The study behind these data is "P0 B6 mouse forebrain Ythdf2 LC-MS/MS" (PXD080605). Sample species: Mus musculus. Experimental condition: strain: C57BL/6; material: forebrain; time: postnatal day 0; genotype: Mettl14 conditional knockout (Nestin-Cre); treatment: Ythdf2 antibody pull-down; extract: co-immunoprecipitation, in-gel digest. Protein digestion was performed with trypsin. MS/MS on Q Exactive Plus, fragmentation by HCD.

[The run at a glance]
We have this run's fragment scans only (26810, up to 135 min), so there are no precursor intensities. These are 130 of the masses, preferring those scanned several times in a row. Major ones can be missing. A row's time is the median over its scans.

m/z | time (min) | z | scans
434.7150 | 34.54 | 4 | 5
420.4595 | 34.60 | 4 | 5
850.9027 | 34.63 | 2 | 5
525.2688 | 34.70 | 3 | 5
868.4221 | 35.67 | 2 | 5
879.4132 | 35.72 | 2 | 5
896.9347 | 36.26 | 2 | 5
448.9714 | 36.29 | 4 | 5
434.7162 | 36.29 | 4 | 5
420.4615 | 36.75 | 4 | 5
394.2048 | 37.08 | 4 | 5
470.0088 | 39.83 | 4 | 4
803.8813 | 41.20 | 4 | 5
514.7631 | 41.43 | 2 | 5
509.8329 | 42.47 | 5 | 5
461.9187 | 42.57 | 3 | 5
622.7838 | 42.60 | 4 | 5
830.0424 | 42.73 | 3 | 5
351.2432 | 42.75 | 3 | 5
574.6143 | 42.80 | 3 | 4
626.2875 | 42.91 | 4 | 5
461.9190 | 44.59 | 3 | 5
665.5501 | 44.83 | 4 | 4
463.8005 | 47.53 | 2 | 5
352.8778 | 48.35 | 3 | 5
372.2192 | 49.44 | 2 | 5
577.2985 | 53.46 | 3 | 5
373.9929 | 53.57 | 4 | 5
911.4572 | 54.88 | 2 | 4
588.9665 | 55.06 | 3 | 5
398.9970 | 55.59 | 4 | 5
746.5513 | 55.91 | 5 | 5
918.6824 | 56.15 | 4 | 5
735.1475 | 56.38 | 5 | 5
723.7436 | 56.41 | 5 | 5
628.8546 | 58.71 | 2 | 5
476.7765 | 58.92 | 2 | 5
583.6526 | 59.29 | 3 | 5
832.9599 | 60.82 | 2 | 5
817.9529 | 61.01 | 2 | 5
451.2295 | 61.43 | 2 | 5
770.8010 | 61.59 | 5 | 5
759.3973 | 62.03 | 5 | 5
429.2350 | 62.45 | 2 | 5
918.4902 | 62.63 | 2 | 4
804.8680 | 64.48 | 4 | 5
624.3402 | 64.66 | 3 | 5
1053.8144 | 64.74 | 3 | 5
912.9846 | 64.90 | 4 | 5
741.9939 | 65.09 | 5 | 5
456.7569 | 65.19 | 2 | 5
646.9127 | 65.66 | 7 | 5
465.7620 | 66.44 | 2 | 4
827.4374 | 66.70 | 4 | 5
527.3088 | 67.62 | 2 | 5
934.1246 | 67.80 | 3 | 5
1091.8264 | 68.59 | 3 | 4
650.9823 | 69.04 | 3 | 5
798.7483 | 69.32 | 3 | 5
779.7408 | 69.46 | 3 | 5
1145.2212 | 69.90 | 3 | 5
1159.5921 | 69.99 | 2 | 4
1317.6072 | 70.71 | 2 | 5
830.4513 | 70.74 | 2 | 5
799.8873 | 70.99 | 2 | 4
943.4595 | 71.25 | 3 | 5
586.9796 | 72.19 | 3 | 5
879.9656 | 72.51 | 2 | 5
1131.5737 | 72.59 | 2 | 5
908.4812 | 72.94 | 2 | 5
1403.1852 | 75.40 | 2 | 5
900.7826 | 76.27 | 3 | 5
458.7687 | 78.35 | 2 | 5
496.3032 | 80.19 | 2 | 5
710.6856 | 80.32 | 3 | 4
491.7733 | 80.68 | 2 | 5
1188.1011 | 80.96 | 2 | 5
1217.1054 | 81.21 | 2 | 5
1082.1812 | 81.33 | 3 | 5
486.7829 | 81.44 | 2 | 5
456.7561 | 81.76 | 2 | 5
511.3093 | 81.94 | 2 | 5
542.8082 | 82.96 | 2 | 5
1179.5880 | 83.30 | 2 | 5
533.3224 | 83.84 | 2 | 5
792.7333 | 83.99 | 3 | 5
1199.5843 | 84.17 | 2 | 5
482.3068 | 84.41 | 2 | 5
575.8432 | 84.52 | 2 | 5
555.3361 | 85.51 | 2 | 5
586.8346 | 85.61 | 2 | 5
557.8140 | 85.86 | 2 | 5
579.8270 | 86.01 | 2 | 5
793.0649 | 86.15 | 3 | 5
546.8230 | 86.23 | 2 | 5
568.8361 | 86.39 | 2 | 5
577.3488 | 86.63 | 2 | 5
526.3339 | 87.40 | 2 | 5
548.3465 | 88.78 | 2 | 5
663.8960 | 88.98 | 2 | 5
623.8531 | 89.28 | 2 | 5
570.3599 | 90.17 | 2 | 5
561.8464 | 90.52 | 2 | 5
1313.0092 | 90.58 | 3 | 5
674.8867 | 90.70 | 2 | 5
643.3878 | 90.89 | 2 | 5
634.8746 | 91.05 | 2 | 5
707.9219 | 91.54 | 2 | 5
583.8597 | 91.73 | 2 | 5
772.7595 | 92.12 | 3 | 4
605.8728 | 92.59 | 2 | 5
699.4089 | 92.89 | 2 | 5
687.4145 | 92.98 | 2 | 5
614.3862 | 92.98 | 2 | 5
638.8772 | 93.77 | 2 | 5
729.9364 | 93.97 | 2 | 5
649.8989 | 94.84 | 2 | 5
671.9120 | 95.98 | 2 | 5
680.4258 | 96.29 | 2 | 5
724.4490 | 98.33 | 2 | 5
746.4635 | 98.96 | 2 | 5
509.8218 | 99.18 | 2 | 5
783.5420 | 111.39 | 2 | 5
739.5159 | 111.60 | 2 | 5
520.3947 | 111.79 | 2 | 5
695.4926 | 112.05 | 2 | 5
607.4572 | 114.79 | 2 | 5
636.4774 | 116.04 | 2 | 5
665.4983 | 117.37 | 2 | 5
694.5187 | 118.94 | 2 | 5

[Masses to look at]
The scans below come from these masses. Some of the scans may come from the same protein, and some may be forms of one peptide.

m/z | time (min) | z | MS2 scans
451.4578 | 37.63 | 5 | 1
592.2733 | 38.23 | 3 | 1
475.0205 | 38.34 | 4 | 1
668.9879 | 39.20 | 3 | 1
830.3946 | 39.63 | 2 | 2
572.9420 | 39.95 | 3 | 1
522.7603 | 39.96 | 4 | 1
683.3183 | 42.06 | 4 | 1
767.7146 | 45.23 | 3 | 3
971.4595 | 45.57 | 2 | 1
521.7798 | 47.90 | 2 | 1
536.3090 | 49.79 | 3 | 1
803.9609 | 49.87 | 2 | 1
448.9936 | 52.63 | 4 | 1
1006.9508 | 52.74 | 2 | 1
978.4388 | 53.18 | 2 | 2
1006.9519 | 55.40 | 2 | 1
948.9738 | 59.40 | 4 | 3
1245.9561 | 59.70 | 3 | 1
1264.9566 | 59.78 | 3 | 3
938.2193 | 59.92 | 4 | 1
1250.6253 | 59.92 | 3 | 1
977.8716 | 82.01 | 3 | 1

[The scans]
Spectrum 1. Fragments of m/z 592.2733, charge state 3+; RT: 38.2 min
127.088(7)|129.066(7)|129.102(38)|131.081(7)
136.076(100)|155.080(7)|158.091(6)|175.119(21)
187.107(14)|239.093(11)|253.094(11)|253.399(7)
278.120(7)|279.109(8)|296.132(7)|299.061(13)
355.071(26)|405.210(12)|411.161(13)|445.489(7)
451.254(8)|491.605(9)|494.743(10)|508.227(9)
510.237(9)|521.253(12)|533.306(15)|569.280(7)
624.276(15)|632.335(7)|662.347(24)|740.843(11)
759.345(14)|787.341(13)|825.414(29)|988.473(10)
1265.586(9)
Sequences that fit:
#1 (cam)-THDVGGYYYEKTER	medium
#2 TH(cam)DVGGYYYEKTER	very low
Fragment annotation, assuming the first: 175.12 y1; 405.21 y3; 533.31 y4; 662.35 y5; 825.41 y6; 988.47 y7; 494.74 y7++; 1265.59 y10; 411.16 b3; 510.24 b4; 624.28 b6; 787.34 b7; 158.09 y1-NH3; 131.08 a1; 759.35 a7; 253.09 int HD; 136.08 imm. Y

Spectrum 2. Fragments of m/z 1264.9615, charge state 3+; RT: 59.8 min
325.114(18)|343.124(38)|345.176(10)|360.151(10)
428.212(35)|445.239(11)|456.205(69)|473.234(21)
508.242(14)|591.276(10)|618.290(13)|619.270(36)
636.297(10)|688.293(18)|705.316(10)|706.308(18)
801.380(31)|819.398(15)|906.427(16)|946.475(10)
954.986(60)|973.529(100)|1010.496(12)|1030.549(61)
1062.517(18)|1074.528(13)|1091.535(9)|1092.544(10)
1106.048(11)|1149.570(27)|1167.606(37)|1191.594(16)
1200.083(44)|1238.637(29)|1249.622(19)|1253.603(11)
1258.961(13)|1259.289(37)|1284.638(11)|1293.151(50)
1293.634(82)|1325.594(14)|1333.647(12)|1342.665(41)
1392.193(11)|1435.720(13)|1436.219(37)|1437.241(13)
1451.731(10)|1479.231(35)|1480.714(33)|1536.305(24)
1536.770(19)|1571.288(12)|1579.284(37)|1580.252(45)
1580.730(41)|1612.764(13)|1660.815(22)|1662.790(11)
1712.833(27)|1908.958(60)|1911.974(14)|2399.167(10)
Sequences that fit:
#1 QSSGLYSLSSVVSVTSSSQPVTC(cam)NVAH(cam)PATNTKVDK	low
#2 QSSGLYSLSSVVSVTSSSQPVTC(cam)NVAHPATNTKVD(cam)K	very low
#3 QSSGLYSLSSVVSVTSSSQPVTC(cam)NVAHPATNTK(cam)VDK	very low
Fragment annotation, assuming the first: 973.53 y9; 1167.61 y10; 1238.64 y11; 1451.73 y13; 1712.83 y15; 1908.96 y17; 954.99 y17++; 1062.52 y19++; 1106.05 y20++; 1149.57 y21++; 2399.17 y22; 1200.08 y22++; 1249.62 y23++; 1293.15 y24++; 1342.67 y25++; 1392.19 y26++; 1435.72 y27++; 1479.23 y28++; 1579.28 y30++; 1660.82 y31++; 360.15 b4; 473.23 b5; 636.30 b6; 1010.50 b10; 946.48 y17-NH3++; 1284.64 y24-NH3++; 1333.65 y25-H2O++; 343.12 b4-NH3; 456.21 b5-NH3; 618.29 b6-H2O; 619.27 b6-NH3; 705.32 b7-H2O; 706.31 b7-NH3; 819.40 b8-NH3; 906.43 b9-NH3; 1091.54 b11-H2O; 1191.59 b12-NH3; 445.24 a5; 1258.96 p-H2O+++; 1259.29 p-NH3+++; 345.18 int SSGL; 1092.54 b11-H2O M+1; 1436.22 y27++ M+1

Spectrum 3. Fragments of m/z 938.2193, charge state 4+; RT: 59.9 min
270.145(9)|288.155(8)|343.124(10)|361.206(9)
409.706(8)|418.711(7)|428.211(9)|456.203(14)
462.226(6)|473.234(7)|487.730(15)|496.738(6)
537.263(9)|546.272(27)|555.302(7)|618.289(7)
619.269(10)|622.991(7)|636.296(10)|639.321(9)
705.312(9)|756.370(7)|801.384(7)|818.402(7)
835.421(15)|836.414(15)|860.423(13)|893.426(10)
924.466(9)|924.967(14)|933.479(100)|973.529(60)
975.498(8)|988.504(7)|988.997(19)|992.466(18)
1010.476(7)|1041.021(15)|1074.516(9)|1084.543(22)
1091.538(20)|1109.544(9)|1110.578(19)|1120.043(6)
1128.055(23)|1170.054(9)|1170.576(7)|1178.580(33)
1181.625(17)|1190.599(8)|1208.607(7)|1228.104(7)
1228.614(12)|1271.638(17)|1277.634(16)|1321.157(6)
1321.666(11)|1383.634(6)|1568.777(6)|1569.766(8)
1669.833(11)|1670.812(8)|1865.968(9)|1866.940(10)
Sequences that fit:
#1 QSSGLYSLSSVVSVTSSSQPVTC(pam)NVAHPATNTKVDK	medium
Fragment annotation: 361.21 y3; 973.53 y9; 1110.58 y10; 1181.63 y11; 1568.78 y14; 835.42 y15++; 1865.97 y17; 933.48 y17++; 1041.02 y19++; 1084.54 y20++; 1128.06 y21++; 1178.58 y22++; 1228.10 y23++; 1271.64 y24++; 1321.16 y25++; 473.23 b5; 636.30 b6; 836.41 b8; 1010.48 b10; 1109.54 b11; 1208.61 b12; 1669.83 b17; 924.47 y17-H2O++; 924.97 y17-NH3++; 988.50 y18-H2O++; 989.00 y18-NH3++; 1170.05 y22-NH3++; 343.12 b4-NH3; 456.20 b5-NH3; 618.29 b6-H2O; 619.27 b6-NH3; 705.31 b7-H2O; 818.40 b8-H2O; 992.47 b10-H2O; 1091.54 b11-H2O; 1190.60 b12-H2O; 1277.63 b13-H2O; 270.15 int PAT; 288.16 int SLS; 1228.61 y23++ M+1; 1321.67 y25++ M+1

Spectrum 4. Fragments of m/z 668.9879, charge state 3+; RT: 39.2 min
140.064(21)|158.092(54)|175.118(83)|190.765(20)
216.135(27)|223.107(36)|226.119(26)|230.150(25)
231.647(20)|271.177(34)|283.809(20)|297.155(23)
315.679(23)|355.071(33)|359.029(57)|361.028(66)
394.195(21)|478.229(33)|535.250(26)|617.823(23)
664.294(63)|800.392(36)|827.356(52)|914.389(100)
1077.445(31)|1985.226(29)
Sequences that fit:
#1 ITKTPQASTYSYE(cam)TSDR	very low
#2 ITKTPQASTYSYETSD(cam)R	very low
Fragment annotation, assuming the first: 175.12 y1; 478.23 y4; 664.29 y5; 827.36 y6; 914.39 y7; 1077.45 y8; 158.09 y1-NH3; 226.12 int PQ; 230.15 int TK; 297.16 int PQA

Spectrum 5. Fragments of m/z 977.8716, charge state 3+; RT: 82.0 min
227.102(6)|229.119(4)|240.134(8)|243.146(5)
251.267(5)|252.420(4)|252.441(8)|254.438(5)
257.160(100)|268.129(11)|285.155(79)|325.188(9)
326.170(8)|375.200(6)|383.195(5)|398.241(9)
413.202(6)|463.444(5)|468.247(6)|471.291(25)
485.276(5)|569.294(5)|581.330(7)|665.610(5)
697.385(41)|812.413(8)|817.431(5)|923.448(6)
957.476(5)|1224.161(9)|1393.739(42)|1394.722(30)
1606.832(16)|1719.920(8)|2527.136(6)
Sequences that fit:
#1 (cam)-NLISPDLGVVFLNVPENLKDPEPNIK	very low
Fragment annotation: 471.29 y4; 697.39 y6; 812.41 y7; 1393.74 y12; 1606.83 y14; 1719.92 y15; 1224.16 y22++; 285.16 b2; 398.24 b3; 485.28 b4; 268.13 b2-NH3; 468.25 b4-NH3; 257.16 a2; 227.10 int PE; 229.12 int DL; 325.19 int PNI; 326.17 int PDL; 375.20 int FLN; 383.20 int PDLG; 413.20 int ISPD; 581.33 int PDLGVV

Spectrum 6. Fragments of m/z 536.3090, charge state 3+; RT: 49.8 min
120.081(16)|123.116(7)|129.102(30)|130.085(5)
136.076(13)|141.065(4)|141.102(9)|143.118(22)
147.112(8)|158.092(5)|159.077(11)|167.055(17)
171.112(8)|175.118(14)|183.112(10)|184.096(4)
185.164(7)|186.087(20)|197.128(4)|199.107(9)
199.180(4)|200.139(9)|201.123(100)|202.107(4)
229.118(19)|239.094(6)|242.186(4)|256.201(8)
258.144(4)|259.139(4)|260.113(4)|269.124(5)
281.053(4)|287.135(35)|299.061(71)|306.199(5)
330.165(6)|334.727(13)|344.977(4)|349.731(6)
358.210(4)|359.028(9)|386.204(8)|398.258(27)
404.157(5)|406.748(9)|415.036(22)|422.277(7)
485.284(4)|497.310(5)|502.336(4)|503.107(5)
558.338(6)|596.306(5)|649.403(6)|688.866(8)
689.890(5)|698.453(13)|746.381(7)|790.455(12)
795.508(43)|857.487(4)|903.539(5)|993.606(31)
Sequences that fit:
#1 DLTGQVPTPPVKQVK	high
Fragment annotation: 147.11 y1; 502.34 y4; 698.45 y6; 349.73 y6++; 795.51 y7; 398.26 y7++; 993.61 y9; 497.31 y9++; 229.12 b2; 330.17 b3; 129.10 y1-H2O; 130.09 y1-NH3; 596.31 b6-H2O; 201.12 a2; 269.12 int TGQ-H2O; 287.14 int TGQ; 386.20 int TGQV; 422.28 int PPVK; 649.40 int PPVKQV

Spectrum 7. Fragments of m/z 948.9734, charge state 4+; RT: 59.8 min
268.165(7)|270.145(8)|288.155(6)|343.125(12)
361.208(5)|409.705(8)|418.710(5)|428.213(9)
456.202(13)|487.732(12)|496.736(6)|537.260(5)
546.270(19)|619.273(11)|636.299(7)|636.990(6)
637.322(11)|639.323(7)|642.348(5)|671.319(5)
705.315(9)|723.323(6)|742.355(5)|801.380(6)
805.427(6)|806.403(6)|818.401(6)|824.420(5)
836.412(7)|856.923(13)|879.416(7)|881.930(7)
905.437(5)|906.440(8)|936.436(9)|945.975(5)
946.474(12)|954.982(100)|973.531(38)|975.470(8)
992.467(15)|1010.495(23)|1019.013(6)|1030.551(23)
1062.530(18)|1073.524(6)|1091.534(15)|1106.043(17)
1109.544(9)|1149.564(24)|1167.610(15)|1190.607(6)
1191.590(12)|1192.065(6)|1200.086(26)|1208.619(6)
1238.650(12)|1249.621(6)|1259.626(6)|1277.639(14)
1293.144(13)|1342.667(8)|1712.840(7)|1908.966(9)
Sequences that fit:
#1 QSSGLYSLSSVVSVTSSSQPVTC(cam)NVAH(cam)PATNTKVDK	medium
#2 QSSGLYSLSSVVSVTSSSQPVTC(cam)NVAHPATNTK(cam)VDK	very low
Fragment annotation, assuming the first: 361.21 y3; 973.53 y9; 1167.61 y10; 1238.65 y11; 806.40 y14++; 1712.84 y15; 856.92 y15++; 1908.97 y17; 954.98 y17++; 636.99 y17+++; 1019.01 y18++; 1062.53 y19++; 1106.04 y20++; 1149.56 y21++; 1200.09 y22++; 1249.62 y23++; 1293.14 y24++; 1342.67 y25++; 636.30 b6; 723.32 b7; 836.41 b8; 1109.54 b11; 1208.62 b12; 945.98 y17-H2O++; 946.47 y17-NH3++; 343.13 b4-NH3; 619.27 b6-NH3; 705.32 b7-H2O; 818.40 b8-H2O; 905.44 b9-H2O; 992.47 b10-H2O; 1091.53 b11-H2O; 1190.61 b12-H2O; 1191.59 b12-NH3; 1277.64 b13-H2O; 270.15 int PAT; 288.16 int SLS; 671.32 int PVTC(cam)NV; 637.32 y17+++ M+1

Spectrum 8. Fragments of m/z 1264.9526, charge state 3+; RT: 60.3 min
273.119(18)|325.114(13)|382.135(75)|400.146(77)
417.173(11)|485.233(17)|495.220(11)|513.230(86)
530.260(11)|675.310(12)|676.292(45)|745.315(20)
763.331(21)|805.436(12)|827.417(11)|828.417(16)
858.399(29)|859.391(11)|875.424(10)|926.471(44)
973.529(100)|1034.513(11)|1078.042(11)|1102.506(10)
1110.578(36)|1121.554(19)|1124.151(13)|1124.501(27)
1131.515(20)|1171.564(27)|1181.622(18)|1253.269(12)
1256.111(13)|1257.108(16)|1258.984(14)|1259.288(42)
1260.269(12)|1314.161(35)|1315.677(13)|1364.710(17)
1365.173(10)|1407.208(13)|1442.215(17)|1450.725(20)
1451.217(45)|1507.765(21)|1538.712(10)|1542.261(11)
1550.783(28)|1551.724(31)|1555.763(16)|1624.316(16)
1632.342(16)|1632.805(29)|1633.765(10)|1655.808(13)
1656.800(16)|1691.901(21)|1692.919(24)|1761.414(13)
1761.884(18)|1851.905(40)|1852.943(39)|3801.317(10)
Sequences that fit: not identified

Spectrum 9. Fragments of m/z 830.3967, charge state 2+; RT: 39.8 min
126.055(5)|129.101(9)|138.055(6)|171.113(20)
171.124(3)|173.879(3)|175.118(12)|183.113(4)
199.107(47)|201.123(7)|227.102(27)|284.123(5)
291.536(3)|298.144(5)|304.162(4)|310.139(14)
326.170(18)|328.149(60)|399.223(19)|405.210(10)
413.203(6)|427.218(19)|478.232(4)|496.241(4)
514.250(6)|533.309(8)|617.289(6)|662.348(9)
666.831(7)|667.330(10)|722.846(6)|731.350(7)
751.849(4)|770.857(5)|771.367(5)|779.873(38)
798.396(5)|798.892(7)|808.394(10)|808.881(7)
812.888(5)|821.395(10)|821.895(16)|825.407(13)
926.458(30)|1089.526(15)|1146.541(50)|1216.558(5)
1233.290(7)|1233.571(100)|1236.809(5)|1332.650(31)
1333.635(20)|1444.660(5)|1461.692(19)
Sequences that fit:
#1 TPEVSGYTYEKTER	high
Fragment annotation: 175.12 y1; 304.16 y2; 405.21 y3; 533.31 y4; 662.35 y5; 825.41 y6; 926.46 y7; 1089.53 y8; 1146.54 y9; 1233.57 y10; 617.29 y10++; 1332.65 y11; 666.83 y11++; 1461.69 y12; 731.35 y12++; 779.87 y13++; 199.11 b2; 328.15 b3; 427.22 b4; 514.25 b5; 808.39 y6-NH3; 1216.56 y10-NH3; 1444.66 y12-NH3; 722.85 y12-NH3++; 770.86 y13-H2O++; 771.37 y13-NH3++; 310.14 b3-H2O; 496.24 b5-H2O; 171.11 a2; 399.22 a4; 821.40 p-H2O++; 821.90 p-NH3++; 227.10 int PE; 326.17 int PEV; 413.20 int PEVS; 667.33 y11++ M+1

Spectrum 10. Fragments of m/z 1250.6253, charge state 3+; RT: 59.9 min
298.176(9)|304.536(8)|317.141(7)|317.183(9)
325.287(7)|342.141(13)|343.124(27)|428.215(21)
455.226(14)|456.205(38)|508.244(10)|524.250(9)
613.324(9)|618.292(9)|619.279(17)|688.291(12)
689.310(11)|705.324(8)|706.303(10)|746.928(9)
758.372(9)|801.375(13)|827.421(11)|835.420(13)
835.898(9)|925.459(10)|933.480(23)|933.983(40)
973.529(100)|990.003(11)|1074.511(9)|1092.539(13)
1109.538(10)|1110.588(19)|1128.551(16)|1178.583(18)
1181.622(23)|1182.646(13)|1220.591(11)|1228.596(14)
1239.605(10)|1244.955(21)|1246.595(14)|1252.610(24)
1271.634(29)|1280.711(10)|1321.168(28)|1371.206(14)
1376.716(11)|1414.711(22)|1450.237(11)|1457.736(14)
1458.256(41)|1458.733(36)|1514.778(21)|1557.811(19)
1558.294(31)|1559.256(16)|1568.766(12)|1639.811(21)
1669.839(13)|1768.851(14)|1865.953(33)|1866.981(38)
Sequences that fit:
#1 QSSGLYSLSSVVSVTSSSQPVTC(pam)NVAHPATNTKVDK	very low
Fragment annotation: 973.53 y9; 1110.59 y10; 1181.62 y11; 1280.71 y12; 1568.77 y14; 835.42 y15++; 1865.95 y17; 933.48 y17++; 1178.58 y22++; 1271.63 y24++; 1321.17 y25++; 1457.74 y28++; 1557.81 y30++; 1109.54 b11; 1669.84 b17; 342.14 b4-H2O; 343.12 b4-NH3; 455.23 b5-H2O; 456.21 b5-NH3; 618.29 b6-H2O; 619.28 b6-NH3; 705.32 b7-H2O; 706.30 b7-NH3; 1376.72 b14-H2O; 1244.96 p-NH3+++; 298.18 int PVT; 933.98 y17++ M+1

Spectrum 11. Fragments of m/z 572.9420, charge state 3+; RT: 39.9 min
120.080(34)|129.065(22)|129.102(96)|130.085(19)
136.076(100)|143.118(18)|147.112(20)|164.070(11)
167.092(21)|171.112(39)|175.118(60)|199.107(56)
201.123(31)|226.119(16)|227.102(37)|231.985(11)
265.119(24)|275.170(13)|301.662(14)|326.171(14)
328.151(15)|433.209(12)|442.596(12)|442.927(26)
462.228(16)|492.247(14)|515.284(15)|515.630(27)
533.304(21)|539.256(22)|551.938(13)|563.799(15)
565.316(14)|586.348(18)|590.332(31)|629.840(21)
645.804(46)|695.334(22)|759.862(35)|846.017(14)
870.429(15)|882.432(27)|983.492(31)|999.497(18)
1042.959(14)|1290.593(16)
Against scan 9, this peptide measures about 57.03 Da heavier. Recurring here: scan 9's b2, b3 and y1. Moved by the same mass: scan 9's y3 to 462.23, y4 to 590.33, y6 to 882.43, y7 to 983.49, y10 to 1290.59.
Sequences that fit:
#1 TPEVSGYTYEKTE(cam)R	low
#2 TPEVSGYTYE(cam)KTER	very low
Fragment annotation, assuming the first: 175.12 y1; 462.23 y3; 590.33 y4; 882.43 y6; 983.49 y7; 492.25 y7++; 1290.59 y10; 645.80 y10++; 695.33 y11++; 759.86 y12++; 539.26 y13+++; 199.11 b2; 328.15 b3; 433.21 y6-NH3++; 171.11 a2; 227.10 int PE; 265.12 int YT; 326.17 int PEV; 136.08 imm. Y

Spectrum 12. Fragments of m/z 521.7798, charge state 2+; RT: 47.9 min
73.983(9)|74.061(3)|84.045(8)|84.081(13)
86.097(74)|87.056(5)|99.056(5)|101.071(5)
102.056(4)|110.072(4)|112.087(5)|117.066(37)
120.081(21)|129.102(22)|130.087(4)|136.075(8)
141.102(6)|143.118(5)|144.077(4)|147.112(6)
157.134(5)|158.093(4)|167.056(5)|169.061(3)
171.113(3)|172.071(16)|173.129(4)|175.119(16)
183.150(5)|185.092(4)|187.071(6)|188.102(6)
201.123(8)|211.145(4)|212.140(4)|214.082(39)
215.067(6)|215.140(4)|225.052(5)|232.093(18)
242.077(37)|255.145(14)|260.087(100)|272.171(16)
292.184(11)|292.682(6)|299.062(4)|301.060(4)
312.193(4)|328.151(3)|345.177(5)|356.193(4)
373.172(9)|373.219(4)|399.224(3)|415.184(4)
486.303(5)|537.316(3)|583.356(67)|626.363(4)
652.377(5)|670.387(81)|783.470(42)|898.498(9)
Sequences that fit:
#1 (cam)-SDISPLTPR	fairly high
Fragment annotation: 175.12 y1; 272.17 y2; 373.22 y3; 486.30 y4; 583.36 y5; 292.18 y5++; 670.39 y6; 783.47 y7; 898.50 y8; 260.09 b2; 373.17 b3; 158.09 y1-NH3; 255.15 y2-NH3; 356.19 y3-NH3; 652.38 y6-H2O; 242.08 b2-H2O; 117.07 a1; 232.09 a2; 345.18 a3; 173.13 int IS-CO; 183.15 int PL-CO; 185.09 int SP; 201.12 int IS; 211.15 int PL; 215.14 int LT; 312.19 int PLT; 399.22 int SPLT; 74.06 imm. T; 86.10 imm. L/I; 112.09 imm. R-NH3

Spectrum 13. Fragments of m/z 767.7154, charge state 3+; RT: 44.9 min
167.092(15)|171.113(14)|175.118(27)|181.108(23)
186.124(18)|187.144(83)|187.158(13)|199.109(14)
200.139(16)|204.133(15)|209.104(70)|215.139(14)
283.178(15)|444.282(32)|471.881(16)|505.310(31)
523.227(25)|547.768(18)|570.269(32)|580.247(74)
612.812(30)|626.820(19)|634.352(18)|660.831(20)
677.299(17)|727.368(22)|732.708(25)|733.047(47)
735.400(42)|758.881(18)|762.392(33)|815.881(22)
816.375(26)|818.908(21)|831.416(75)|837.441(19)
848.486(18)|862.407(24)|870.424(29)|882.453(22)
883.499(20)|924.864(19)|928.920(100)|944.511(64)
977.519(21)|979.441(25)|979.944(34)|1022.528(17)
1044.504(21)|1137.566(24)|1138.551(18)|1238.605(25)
Sequences that fit:
#1 TIKTPEDGGYTC(cam)EITEKTTR at M+1	fairly high
Fragment annotation: 175.12 y1; 505.31 y4; 634.35 y5; 735.40 y6; 848.49 y7; 977.52 y8; 1137.57 y9; 1238.61 y10; 928.92 y16++; 979.44 y17++; 215.14 b2; 444.28 b4; 1044.50 b10-H2O; 187.14 a2; 979.94 y17++ M+1

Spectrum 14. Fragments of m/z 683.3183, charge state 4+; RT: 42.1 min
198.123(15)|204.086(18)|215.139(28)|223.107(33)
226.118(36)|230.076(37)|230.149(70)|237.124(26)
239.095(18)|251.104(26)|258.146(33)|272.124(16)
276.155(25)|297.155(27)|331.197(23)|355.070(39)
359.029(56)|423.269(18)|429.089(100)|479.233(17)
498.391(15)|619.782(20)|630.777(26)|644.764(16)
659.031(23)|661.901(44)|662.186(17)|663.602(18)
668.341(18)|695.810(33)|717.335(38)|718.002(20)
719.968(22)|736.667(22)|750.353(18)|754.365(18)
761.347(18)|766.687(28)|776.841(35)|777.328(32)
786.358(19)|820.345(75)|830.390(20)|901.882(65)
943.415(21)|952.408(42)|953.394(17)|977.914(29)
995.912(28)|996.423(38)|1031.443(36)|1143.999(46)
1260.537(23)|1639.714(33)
Sequences that fit:
#1 ITKTPQASTYSYETSDRC(cam)YTTEK	high
Fragment annotation: 276.16 y2; 479.23 y7++; 1260.54 y10; 630.78 y10++; 776.84 y12++; 1639.71 y13; 820.35 y13++; 901.88 y14++; 952.41 y15++; 995.91 y16++; 1031.44 y17++; 1144.00 y19++; 215.14 b2; 258.15 y2-H2O; 943.42 y15-H2O++; 297.16 int PQA; 331.20 int TKT

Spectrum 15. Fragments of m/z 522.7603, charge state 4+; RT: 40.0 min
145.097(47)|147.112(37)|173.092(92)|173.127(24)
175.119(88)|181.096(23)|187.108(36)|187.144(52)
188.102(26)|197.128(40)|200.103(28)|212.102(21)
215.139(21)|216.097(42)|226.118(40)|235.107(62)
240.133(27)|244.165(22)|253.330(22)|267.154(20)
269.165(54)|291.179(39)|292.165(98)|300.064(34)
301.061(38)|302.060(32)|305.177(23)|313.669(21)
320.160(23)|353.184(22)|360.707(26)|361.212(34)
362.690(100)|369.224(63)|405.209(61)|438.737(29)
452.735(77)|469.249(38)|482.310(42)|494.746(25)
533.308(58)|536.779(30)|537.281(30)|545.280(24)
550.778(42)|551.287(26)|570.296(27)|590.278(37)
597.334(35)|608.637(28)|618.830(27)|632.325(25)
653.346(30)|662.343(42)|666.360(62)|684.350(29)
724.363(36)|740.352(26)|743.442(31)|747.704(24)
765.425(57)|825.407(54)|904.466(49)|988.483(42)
Sequences that fit:
#1 TIRTHDVGGYYYEKTER	high
Fragment annotation: 175.12 y1; 405.21 y3; 533.31 y4; 267.15 y4++; 662.34 y5; 825.41 y6; 988.48 y7; 494.75 y7++; 740.35 y12++; 215.14 b2; 305.18 b5++; 724.36 b6; 362.69 b6++; 469.25 b9++; 550.78 b10++; 197.13 b2-H2O; 187.14 a2

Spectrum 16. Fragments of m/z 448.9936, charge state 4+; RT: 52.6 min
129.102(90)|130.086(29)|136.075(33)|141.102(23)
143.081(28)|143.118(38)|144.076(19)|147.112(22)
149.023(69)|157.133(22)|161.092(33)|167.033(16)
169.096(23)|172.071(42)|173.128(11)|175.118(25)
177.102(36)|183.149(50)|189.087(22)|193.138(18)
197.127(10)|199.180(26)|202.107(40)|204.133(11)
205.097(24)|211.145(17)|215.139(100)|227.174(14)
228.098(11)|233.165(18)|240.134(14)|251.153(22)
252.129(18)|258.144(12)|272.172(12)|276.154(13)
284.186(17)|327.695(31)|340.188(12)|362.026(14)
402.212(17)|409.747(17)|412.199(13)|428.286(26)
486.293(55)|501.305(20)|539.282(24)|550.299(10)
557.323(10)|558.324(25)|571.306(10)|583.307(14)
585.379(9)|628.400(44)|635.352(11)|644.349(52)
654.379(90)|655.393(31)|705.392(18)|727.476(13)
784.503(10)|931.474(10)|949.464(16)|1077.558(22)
Sequences that fit:
#1 STGFIPIKEDFGPEKK	high
Fragment annotation: 147.11 y1; 501.31 y4; 251.15 y4++; 558.32 y5; 705.39 y6; 949.46 y8; 1077.56 y9; 539.28 y9++; 644.35 y11++; 189.09 b2; 129.10 y1-H2O; 130.09 y1-NH3; 228.10 b3-H2O; 161.09 a2

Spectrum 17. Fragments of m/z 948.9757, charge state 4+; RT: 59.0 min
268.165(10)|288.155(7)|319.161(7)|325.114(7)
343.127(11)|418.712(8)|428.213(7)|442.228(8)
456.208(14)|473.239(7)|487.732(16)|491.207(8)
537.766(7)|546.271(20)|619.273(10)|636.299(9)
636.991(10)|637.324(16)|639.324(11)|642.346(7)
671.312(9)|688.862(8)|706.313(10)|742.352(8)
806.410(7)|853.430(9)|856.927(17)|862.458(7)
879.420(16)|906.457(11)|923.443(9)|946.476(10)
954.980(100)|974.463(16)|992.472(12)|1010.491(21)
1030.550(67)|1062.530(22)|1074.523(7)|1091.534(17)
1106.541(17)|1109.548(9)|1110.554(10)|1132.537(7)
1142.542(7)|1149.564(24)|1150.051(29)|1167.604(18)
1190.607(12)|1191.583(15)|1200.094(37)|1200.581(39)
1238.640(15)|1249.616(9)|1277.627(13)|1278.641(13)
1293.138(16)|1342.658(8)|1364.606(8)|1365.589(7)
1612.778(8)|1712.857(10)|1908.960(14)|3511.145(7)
Sequences that fit:
#1 QSSGLYSLSSVVSVTSSSQPVTC(cam)NVAHPATNTKVD(cam)K	medium
Fragment annotation: 319.16 y2; 862.46 y7; 288.16 y7+++; 1030.55 y9; 1167.60 y10; 1238.64 y11; 806.41 y14++; 1712.86 y15; 856.93 y15++; 906.46 y16++; 1908.96 y17; 954.98 y17++; 636.99 y17+++; 1062.53 y19++; 1149.56 y21++; 1200.09 y22++; 1249.62 y23++; 1293.14 y24++; 1342.66 y25++; 473.24 b5; 636.30 b6; 923.44 b9; 1010.49 b10; 1109.55 b11; 946.48 y17-NH3++; 343.13 b4-NH3; 456.21 b5-NH3; 619.27 b6-NH3; 706.31 b7-NH3; 992.47 b10-H2O; 1091.53 b11-H2O; 1190.61 b12-H2O; 1191.58 b12-NH3; 1277.63 b13-H2O; 1278.64 b13-NH3; 637.32 y17+++ M+1; 1110.55 b11 M+1

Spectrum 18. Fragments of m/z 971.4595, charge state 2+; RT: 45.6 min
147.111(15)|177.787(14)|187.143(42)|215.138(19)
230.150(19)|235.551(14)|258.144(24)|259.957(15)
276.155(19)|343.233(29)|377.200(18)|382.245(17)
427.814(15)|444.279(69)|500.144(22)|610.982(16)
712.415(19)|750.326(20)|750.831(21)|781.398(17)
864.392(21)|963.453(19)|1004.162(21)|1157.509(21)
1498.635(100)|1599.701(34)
Sequences that fit:
#1 TIKTPEDGGYTC(cam)EITEK	fairly high
Fragment annotation: 147.11 y1; 276.16 y2; 377.20 y3; 1157.51 y10; 1498.64 y13; 1599.70 y14; 864.39 y15++; 215.14 b2; 343.23 b3; 444.28 b4; 258.14 y2-H2O; 187.14 a2; 230.15 int KT

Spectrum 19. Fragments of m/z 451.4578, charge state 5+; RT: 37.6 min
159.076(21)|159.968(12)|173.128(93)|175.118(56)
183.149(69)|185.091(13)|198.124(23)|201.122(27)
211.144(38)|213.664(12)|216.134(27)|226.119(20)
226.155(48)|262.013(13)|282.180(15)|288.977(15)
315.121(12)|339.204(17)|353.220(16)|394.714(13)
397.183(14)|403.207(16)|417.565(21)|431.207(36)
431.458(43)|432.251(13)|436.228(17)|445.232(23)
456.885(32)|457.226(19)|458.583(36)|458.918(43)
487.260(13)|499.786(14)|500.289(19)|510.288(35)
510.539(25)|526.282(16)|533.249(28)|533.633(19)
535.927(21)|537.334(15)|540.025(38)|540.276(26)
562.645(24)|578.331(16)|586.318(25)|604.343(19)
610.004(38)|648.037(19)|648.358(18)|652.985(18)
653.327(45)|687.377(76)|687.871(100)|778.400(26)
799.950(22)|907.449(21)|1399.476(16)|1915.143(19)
Sequences that fit:
#1 SKPLAASPKPGALKESSDKVSR	fairly high
Fragment annotation: 175.12 y1; 604.34 y5; 778.40 y7; 907.45 y8; 687.38 y13++; 458.58 y13+++; 799.95 y15++; 533.63 y15+++; 562.65 y16+++; 586.32 y17+++; 610.00 y18+++; 216.13 b2; 198.12 b2-H2O; 432.25 b9-NH3++; 226.12 int PGA; 282.18 int PLA; 339.20 int PGAL; 353.22 int PLAA; 458.92 y13+++ M+1

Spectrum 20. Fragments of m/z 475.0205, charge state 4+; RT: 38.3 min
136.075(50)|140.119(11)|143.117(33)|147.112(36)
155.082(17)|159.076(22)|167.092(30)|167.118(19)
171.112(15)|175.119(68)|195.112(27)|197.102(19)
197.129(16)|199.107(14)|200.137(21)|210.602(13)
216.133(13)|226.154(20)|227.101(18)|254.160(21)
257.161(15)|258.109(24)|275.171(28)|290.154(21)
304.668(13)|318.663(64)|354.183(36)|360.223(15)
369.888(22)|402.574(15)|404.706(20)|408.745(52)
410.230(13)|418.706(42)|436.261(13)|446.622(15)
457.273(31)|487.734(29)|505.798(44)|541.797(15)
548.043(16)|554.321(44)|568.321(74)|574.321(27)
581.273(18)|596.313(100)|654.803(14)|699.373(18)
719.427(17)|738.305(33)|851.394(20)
Sequences that fit:
#1 RSPSPAPPPPPPPPPPRR	fairly high
Fragment annotation: 175.12 y1; 719.43 y6; 360.22 y6++; 408.75 y7++; 457.27 y8++; 505.80 y9++; 554.32 y10++; 369.89 y10+++; 596.31 b6; 568.32 a6

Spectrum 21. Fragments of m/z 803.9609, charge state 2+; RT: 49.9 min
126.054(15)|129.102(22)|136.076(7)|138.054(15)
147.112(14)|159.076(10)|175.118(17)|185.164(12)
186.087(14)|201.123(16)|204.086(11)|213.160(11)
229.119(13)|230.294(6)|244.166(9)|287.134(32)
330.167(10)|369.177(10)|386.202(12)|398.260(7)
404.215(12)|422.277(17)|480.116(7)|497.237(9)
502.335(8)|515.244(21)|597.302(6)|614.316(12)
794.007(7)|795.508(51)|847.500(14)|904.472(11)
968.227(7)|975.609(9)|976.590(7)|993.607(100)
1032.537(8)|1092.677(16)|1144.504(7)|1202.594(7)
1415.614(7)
The same neutral mass as scan 6, at another charge and at about the same time. Recurring here: scan 6's b2, b3, y1, y4, y7, y7++ and y9.
Sequences that fit:
#1 DLTGQVPTPPVKQVK	high
Fragment annotation: 147.11 y1; 502.34 y4; 795.51 y7; 398.26 y7++; 993.61 y9; 1092.68 y10; 229.12 b2; 330.17 b3; 515.24 b5; 614.32 b6; 129.10 y1-H2O; 975.61 y9-H2O; 976.59 y9-NH3; 369.18 b4-H2O; 497.24 b5-H2O; 201.12 a2; 159.08 int TG; 186.09 int GQ; 287.13 int TGQ; 386.20 int TGQV; 422.28 int PPVK

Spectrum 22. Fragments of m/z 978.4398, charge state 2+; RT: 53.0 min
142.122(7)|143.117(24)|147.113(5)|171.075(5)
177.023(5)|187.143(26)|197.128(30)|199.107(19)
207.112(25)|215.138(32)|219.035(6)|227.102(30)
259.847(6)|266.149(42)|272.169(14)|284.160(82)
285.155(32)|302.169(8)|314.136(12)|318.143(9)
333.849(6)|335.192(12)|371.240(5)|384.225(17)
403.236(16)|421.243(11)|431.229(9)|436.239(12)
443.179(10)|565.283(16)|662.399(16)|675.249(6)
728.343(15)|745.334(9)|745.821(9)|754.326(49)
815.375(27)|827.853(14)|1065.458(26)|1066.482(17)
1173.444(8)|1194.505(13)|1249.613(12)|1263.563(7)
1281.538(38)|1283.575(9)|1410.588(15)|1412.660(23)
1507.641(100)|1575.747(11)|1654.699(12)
Sequences that fit:
#1 ITSFPESESYSYETSTK	high
Fragment annotation: 147.11 y1; 335.19 y3; 436.24 y4; 565.28 y5; 728.34 y6; 815.38 y7; 1065.46 y9; 1194.51 y10; 1281.54 y11; 1410.59 y12; 1507.64 y13; 754.33 y13++; 1654.70 y14; 827.85 y14++; 215.14 b2; 302.17 b3; 745.33 y13-H2O++; 745.82 y13-NH3++; 197.13 b2-H2O; 284.16 b3-H2O; 431.23 b4-H2O; 187.14 a2; 199.11 int PE-CO; 227.10 int PE; 314.14 int PES; 443.18 int PESE

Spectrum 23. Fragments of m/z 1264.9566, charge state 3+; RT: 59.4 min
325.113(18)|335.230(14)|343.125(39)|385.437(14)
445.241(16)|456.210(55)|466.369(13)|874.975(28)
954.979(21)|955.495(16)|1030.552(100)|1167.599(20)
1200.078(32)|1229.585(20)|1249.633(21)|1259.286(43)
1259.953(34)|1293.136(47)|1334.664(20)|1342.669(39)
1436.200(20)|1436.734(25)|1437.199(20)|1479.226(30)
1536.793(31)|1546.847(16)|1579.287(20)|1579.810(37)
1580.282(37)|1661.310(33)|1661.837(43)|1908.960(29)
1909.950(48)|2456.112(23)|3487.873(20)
Sequences that fit:
#1 QSSGLYSLSSVVSVTSSSQPVTC(cam)NVAHPATNTKVD(cam)K	very low
#2 QSSGLYSLSSVVSVTSSSQPVTC(cam)NVAHPATNTK(cam)VDK	very low
Fragment annotation, assuming the first: 1030.55 y9; 1167.60 y10; 1908.96 y17; 954.98 y17++; 1200.08 y22++; 1249.63 y23++; 1293.14 y24++; 1342.67 y25++; 1479.23 y28++; 1579.29 y30++; 343.13 b4-NH3; 456.21 b5-NH3; 1259.29 p-NH3+++; 445.24 int TNTK; 1909.95 y17 M+1

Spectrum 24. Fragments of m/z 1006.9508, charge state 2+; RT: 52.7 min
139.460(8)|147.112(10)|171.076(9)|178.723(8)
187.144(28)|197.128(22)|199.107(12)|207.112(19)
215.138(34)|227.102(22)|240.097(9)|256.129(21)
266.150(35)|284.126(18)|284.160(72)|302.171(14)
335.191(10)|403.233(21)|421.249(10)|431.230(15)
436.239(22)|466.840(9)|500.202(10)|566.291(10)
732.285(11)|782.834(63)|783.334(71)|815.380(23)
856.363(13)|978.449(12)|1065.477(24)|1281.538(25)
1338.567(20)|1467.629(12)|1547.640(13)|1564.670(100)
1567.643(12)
Against scan 22, the neutral mass is about 57.02 Da heavier. Recurring here: scan 22's b2, b3, y1, y3, y4, y7 and y9. Moved by the same mass, divided by the ion's charge: that scan's y11 to 1338.57, y12 to 1467.63, y13 to 1564.67, y13++ to 782.83, y14++ to 856.36.
Sequences that fit:
#1 ITSFPESE(cam)SYSYETSTK	low
#2 ITSFPE(cam)SESYSYETSTK	very low
Fragment annotation, assuming the first: 147.11 y1; 335.19 y3; 436.24 y4; 815.38 y7; 978.45 y8; 1065.48 y9; 1338.57 y11; 1467.63 y12; 1564.67 y13; 782.83 y13++; 856.36 y14++; 215.14 b2; 302.17 b3; 1547.64 y13-NH3; 197.13 b2-H2O; 284.16 b3-H2O; 431.23 b4-H2O; 187.14 a2; 199.11 int PE-CO; 227.10 int PE; 500.20 int PESE(cam); 783.33 y13++ M+1

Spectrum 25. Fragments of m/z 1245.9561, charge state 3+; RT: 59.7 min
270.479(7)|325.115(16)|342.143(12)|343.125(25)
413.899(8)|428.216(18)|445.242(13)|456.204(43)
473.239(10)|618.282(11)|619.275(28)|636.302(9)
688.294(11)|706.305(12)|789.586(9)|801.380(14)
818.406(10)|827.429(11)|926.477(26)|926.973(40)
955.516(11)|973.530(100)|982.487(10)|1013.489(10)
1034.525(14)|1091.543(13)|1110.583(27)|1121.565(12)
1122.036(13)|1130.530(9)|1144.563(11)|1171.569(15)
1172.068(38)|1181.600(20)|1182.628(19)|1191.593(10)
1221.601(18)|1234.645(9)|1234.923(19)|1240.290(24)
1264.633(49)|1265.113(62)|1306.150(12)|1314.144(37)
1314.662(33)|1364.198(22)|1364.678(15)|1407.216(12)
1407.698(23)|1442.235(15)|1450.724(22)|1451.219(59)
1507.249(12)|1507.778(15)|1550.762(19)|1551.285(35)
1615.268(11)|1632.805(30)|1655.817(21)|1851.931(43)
Sequences that fit:
#1 QSSGLYSLSSVVSVTSSSQPVTC(cam)NVAHPATNTKVDK	fairly high
Fragment annotation: 973.53 y9; 1110.58 y10; 1655.82 y15; 1851.93 y17; 926.48 y17++; 1171.57 y22++; 1264.63 y24++; 1314.14 y25++; 1407.22 y27++; 1450.72 y28++; 1507.25 y29++; 1550.76 y30++; 473.24 b5; 636.30 b6; 955.52 y9-H2O; 1442.24 y28-NH3++; 342.14 b4-H2O; 343.13 b4-NH3; 456.20 b5-NH3; 618.28 b6-H2O; 619.28 b6-NH3; 706.31 b7-NH3; 818.41 b8-H2O; 1091.54 b11-H2O; 1191.59 b12-NH3; 1615.27 b32-H2O++; 445.24 a5; 1240.29 p-NH3+++; 926.97 y17++ M+1; 1172.07 y22++ M+1; 1451.22 y28++ M+1

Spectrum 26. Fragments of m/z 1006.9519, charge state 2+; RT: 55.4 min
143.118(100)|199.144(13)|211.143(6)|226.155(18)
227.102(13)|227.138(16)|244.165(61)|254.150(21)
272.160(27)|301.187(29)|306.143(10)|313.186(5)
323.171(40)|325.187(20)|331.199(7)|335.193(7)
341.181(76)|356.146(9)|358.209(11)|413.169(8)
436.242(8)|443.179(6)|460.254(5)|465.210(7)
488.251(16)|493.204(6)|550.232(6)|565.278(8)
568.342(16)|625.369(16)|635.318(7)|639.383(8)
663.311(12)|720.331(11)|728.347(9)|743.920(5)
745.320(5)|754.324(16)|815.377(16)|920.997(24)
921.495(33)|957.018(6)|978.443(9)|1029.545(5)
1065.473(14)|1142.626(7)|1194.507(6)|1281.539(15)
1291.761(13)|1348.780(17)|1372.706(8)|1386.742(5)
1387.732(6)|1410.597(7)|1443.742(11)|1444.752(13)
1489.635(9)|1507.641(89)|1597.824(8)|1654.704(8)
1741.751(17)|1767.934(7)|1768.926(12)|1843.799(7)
Compared with scan 22, the neutral mass is about 57.02 Da heavier. The peaks in common include that scan's y7, y9, y10, y11, y12, y13, y13++ and y14. Shifted by that mass: scan 22's b2 to 272.16.
Sequences that fit:
#1 (cam)-ITSFPESESYSYETSTK	medium
Fragment annotation: 335.19 y3; 436.24 y4; 565.28 y5; 728.35 y6; 815.38 y7; 978.44 y8; 1065.47 y9; 1194.51 y10; 1281.54 y11; 1410.60 y12; 1507.64 y13; 754.32 y13++; 1654.70 y14; 1741.75 y15; 272.16 b2; 1489.64 y13-H2O; 745.32 y13-H2O++; 254.15 b2-H2O; 341.18 b3-H2O; 488.25 b4-H2O; 143.12 a1; 244.17 a2; 331.20 a3; 227.10 int PE; 443.18 int PESE

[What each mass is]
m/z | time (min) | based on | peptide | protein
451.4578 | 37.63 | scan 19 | SKPLAASPKPGALKESSDKVSR | Map1b
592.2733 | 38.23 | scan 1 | (cam)-THDVGGYYYEKTER (uncertain) | Map1b, if the peptide is right
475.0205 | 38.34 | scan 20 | RSPSPAPPPPPPPPPPRR | Srrm1
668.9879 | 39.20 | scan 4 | ITKTPQASTYSYE(cam)TSDR (only a guess) | Map1b, if the peptide is right
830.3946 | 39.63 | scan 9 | TPEVSGYTYEKTER | Map1b
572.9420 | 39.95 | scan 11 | TPEVSGYTYEKTE(cam)R (uncertain) | Map1b, if the peptide is right
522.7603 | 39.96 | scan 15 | TIRTHDVGGYYYEKTER | Map1b
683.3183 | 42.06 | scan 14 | ITKTPQASTYSYETSDRC(cam)YTTEK | Map1b
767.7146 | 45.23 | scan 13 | TIKTPEDGGYTC(cam)EITEKTTR at M+1 | Map1b
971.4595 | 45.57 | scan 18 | TIKTPEDGGYTC(cam)EITEK | Map1b
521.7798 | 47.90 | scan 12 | (cam)-SDISPLTPR | Map1b
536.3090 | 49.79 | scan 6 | DLTGQVPTPPVKQVK | Map1b
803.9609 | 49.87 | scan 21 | DLTGQVPTPPVKQVK | Map1b
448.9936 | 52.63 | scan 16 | STGFIPIKEDFGPEKK | Map1b
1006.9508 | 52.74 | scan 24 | ITSFPESE(cam)SYSYETSTK (uncertain) | Map1b, if the peptide is right
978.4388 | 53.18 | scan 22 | ITSFPESESYSYETSTK | Map1b
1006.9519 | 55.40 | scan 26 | (cam)-ITSFPESESYSYETSTK (uncertain) | Map1b, if the peptide is right
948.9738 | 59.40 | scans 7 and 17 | QSSGLYSLSSVVSVTSSSQPVTC(cam)NVAHPATNTKVD(cam)K (uncertain) | -
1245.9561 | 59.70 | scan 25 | QSSGLYSLSSVVSVTSSSQPVTC(cam)NVAHPATNTKVDK | -
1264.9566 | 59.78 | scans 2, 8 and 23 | QSSGLYSLSSVVSVTSSSQPVTC(cam)NVAH(cam)PATNTKVDK (only a guess) | -
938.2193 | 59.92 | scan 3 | QSSGLYSLSSVVSVTSSSQPVTC(pam)NVAHPATNTKVDK (uncertain) | -
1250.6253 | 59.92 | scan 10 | QSSGLYSLSSVVSVTSSSQPVTC(pam)NVAHPATNTKVDK (only a guess) | -
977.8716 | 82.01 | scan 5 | (cam)-NLISPDLGVVFLNVPENLKDPEPNIK (only a guess) | Map1b, if the peptide is right

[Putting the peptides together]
- Scans 6, 9, 12, 13, 14, 15, 16, 18, 19, 21 and 22: 10 peptides of Microtubule-associated protein 1B (Map1b, P14873). These scans cover residues 520-534, 1457-1472, 1778-1786, 1891-1907, 1925-1944, 1962-1975, 2010-2026, 2044-2066 and 2261-2282 of its 2464 residues. Scans 1, 4, 5, 11, 24 and 26 may belong here too.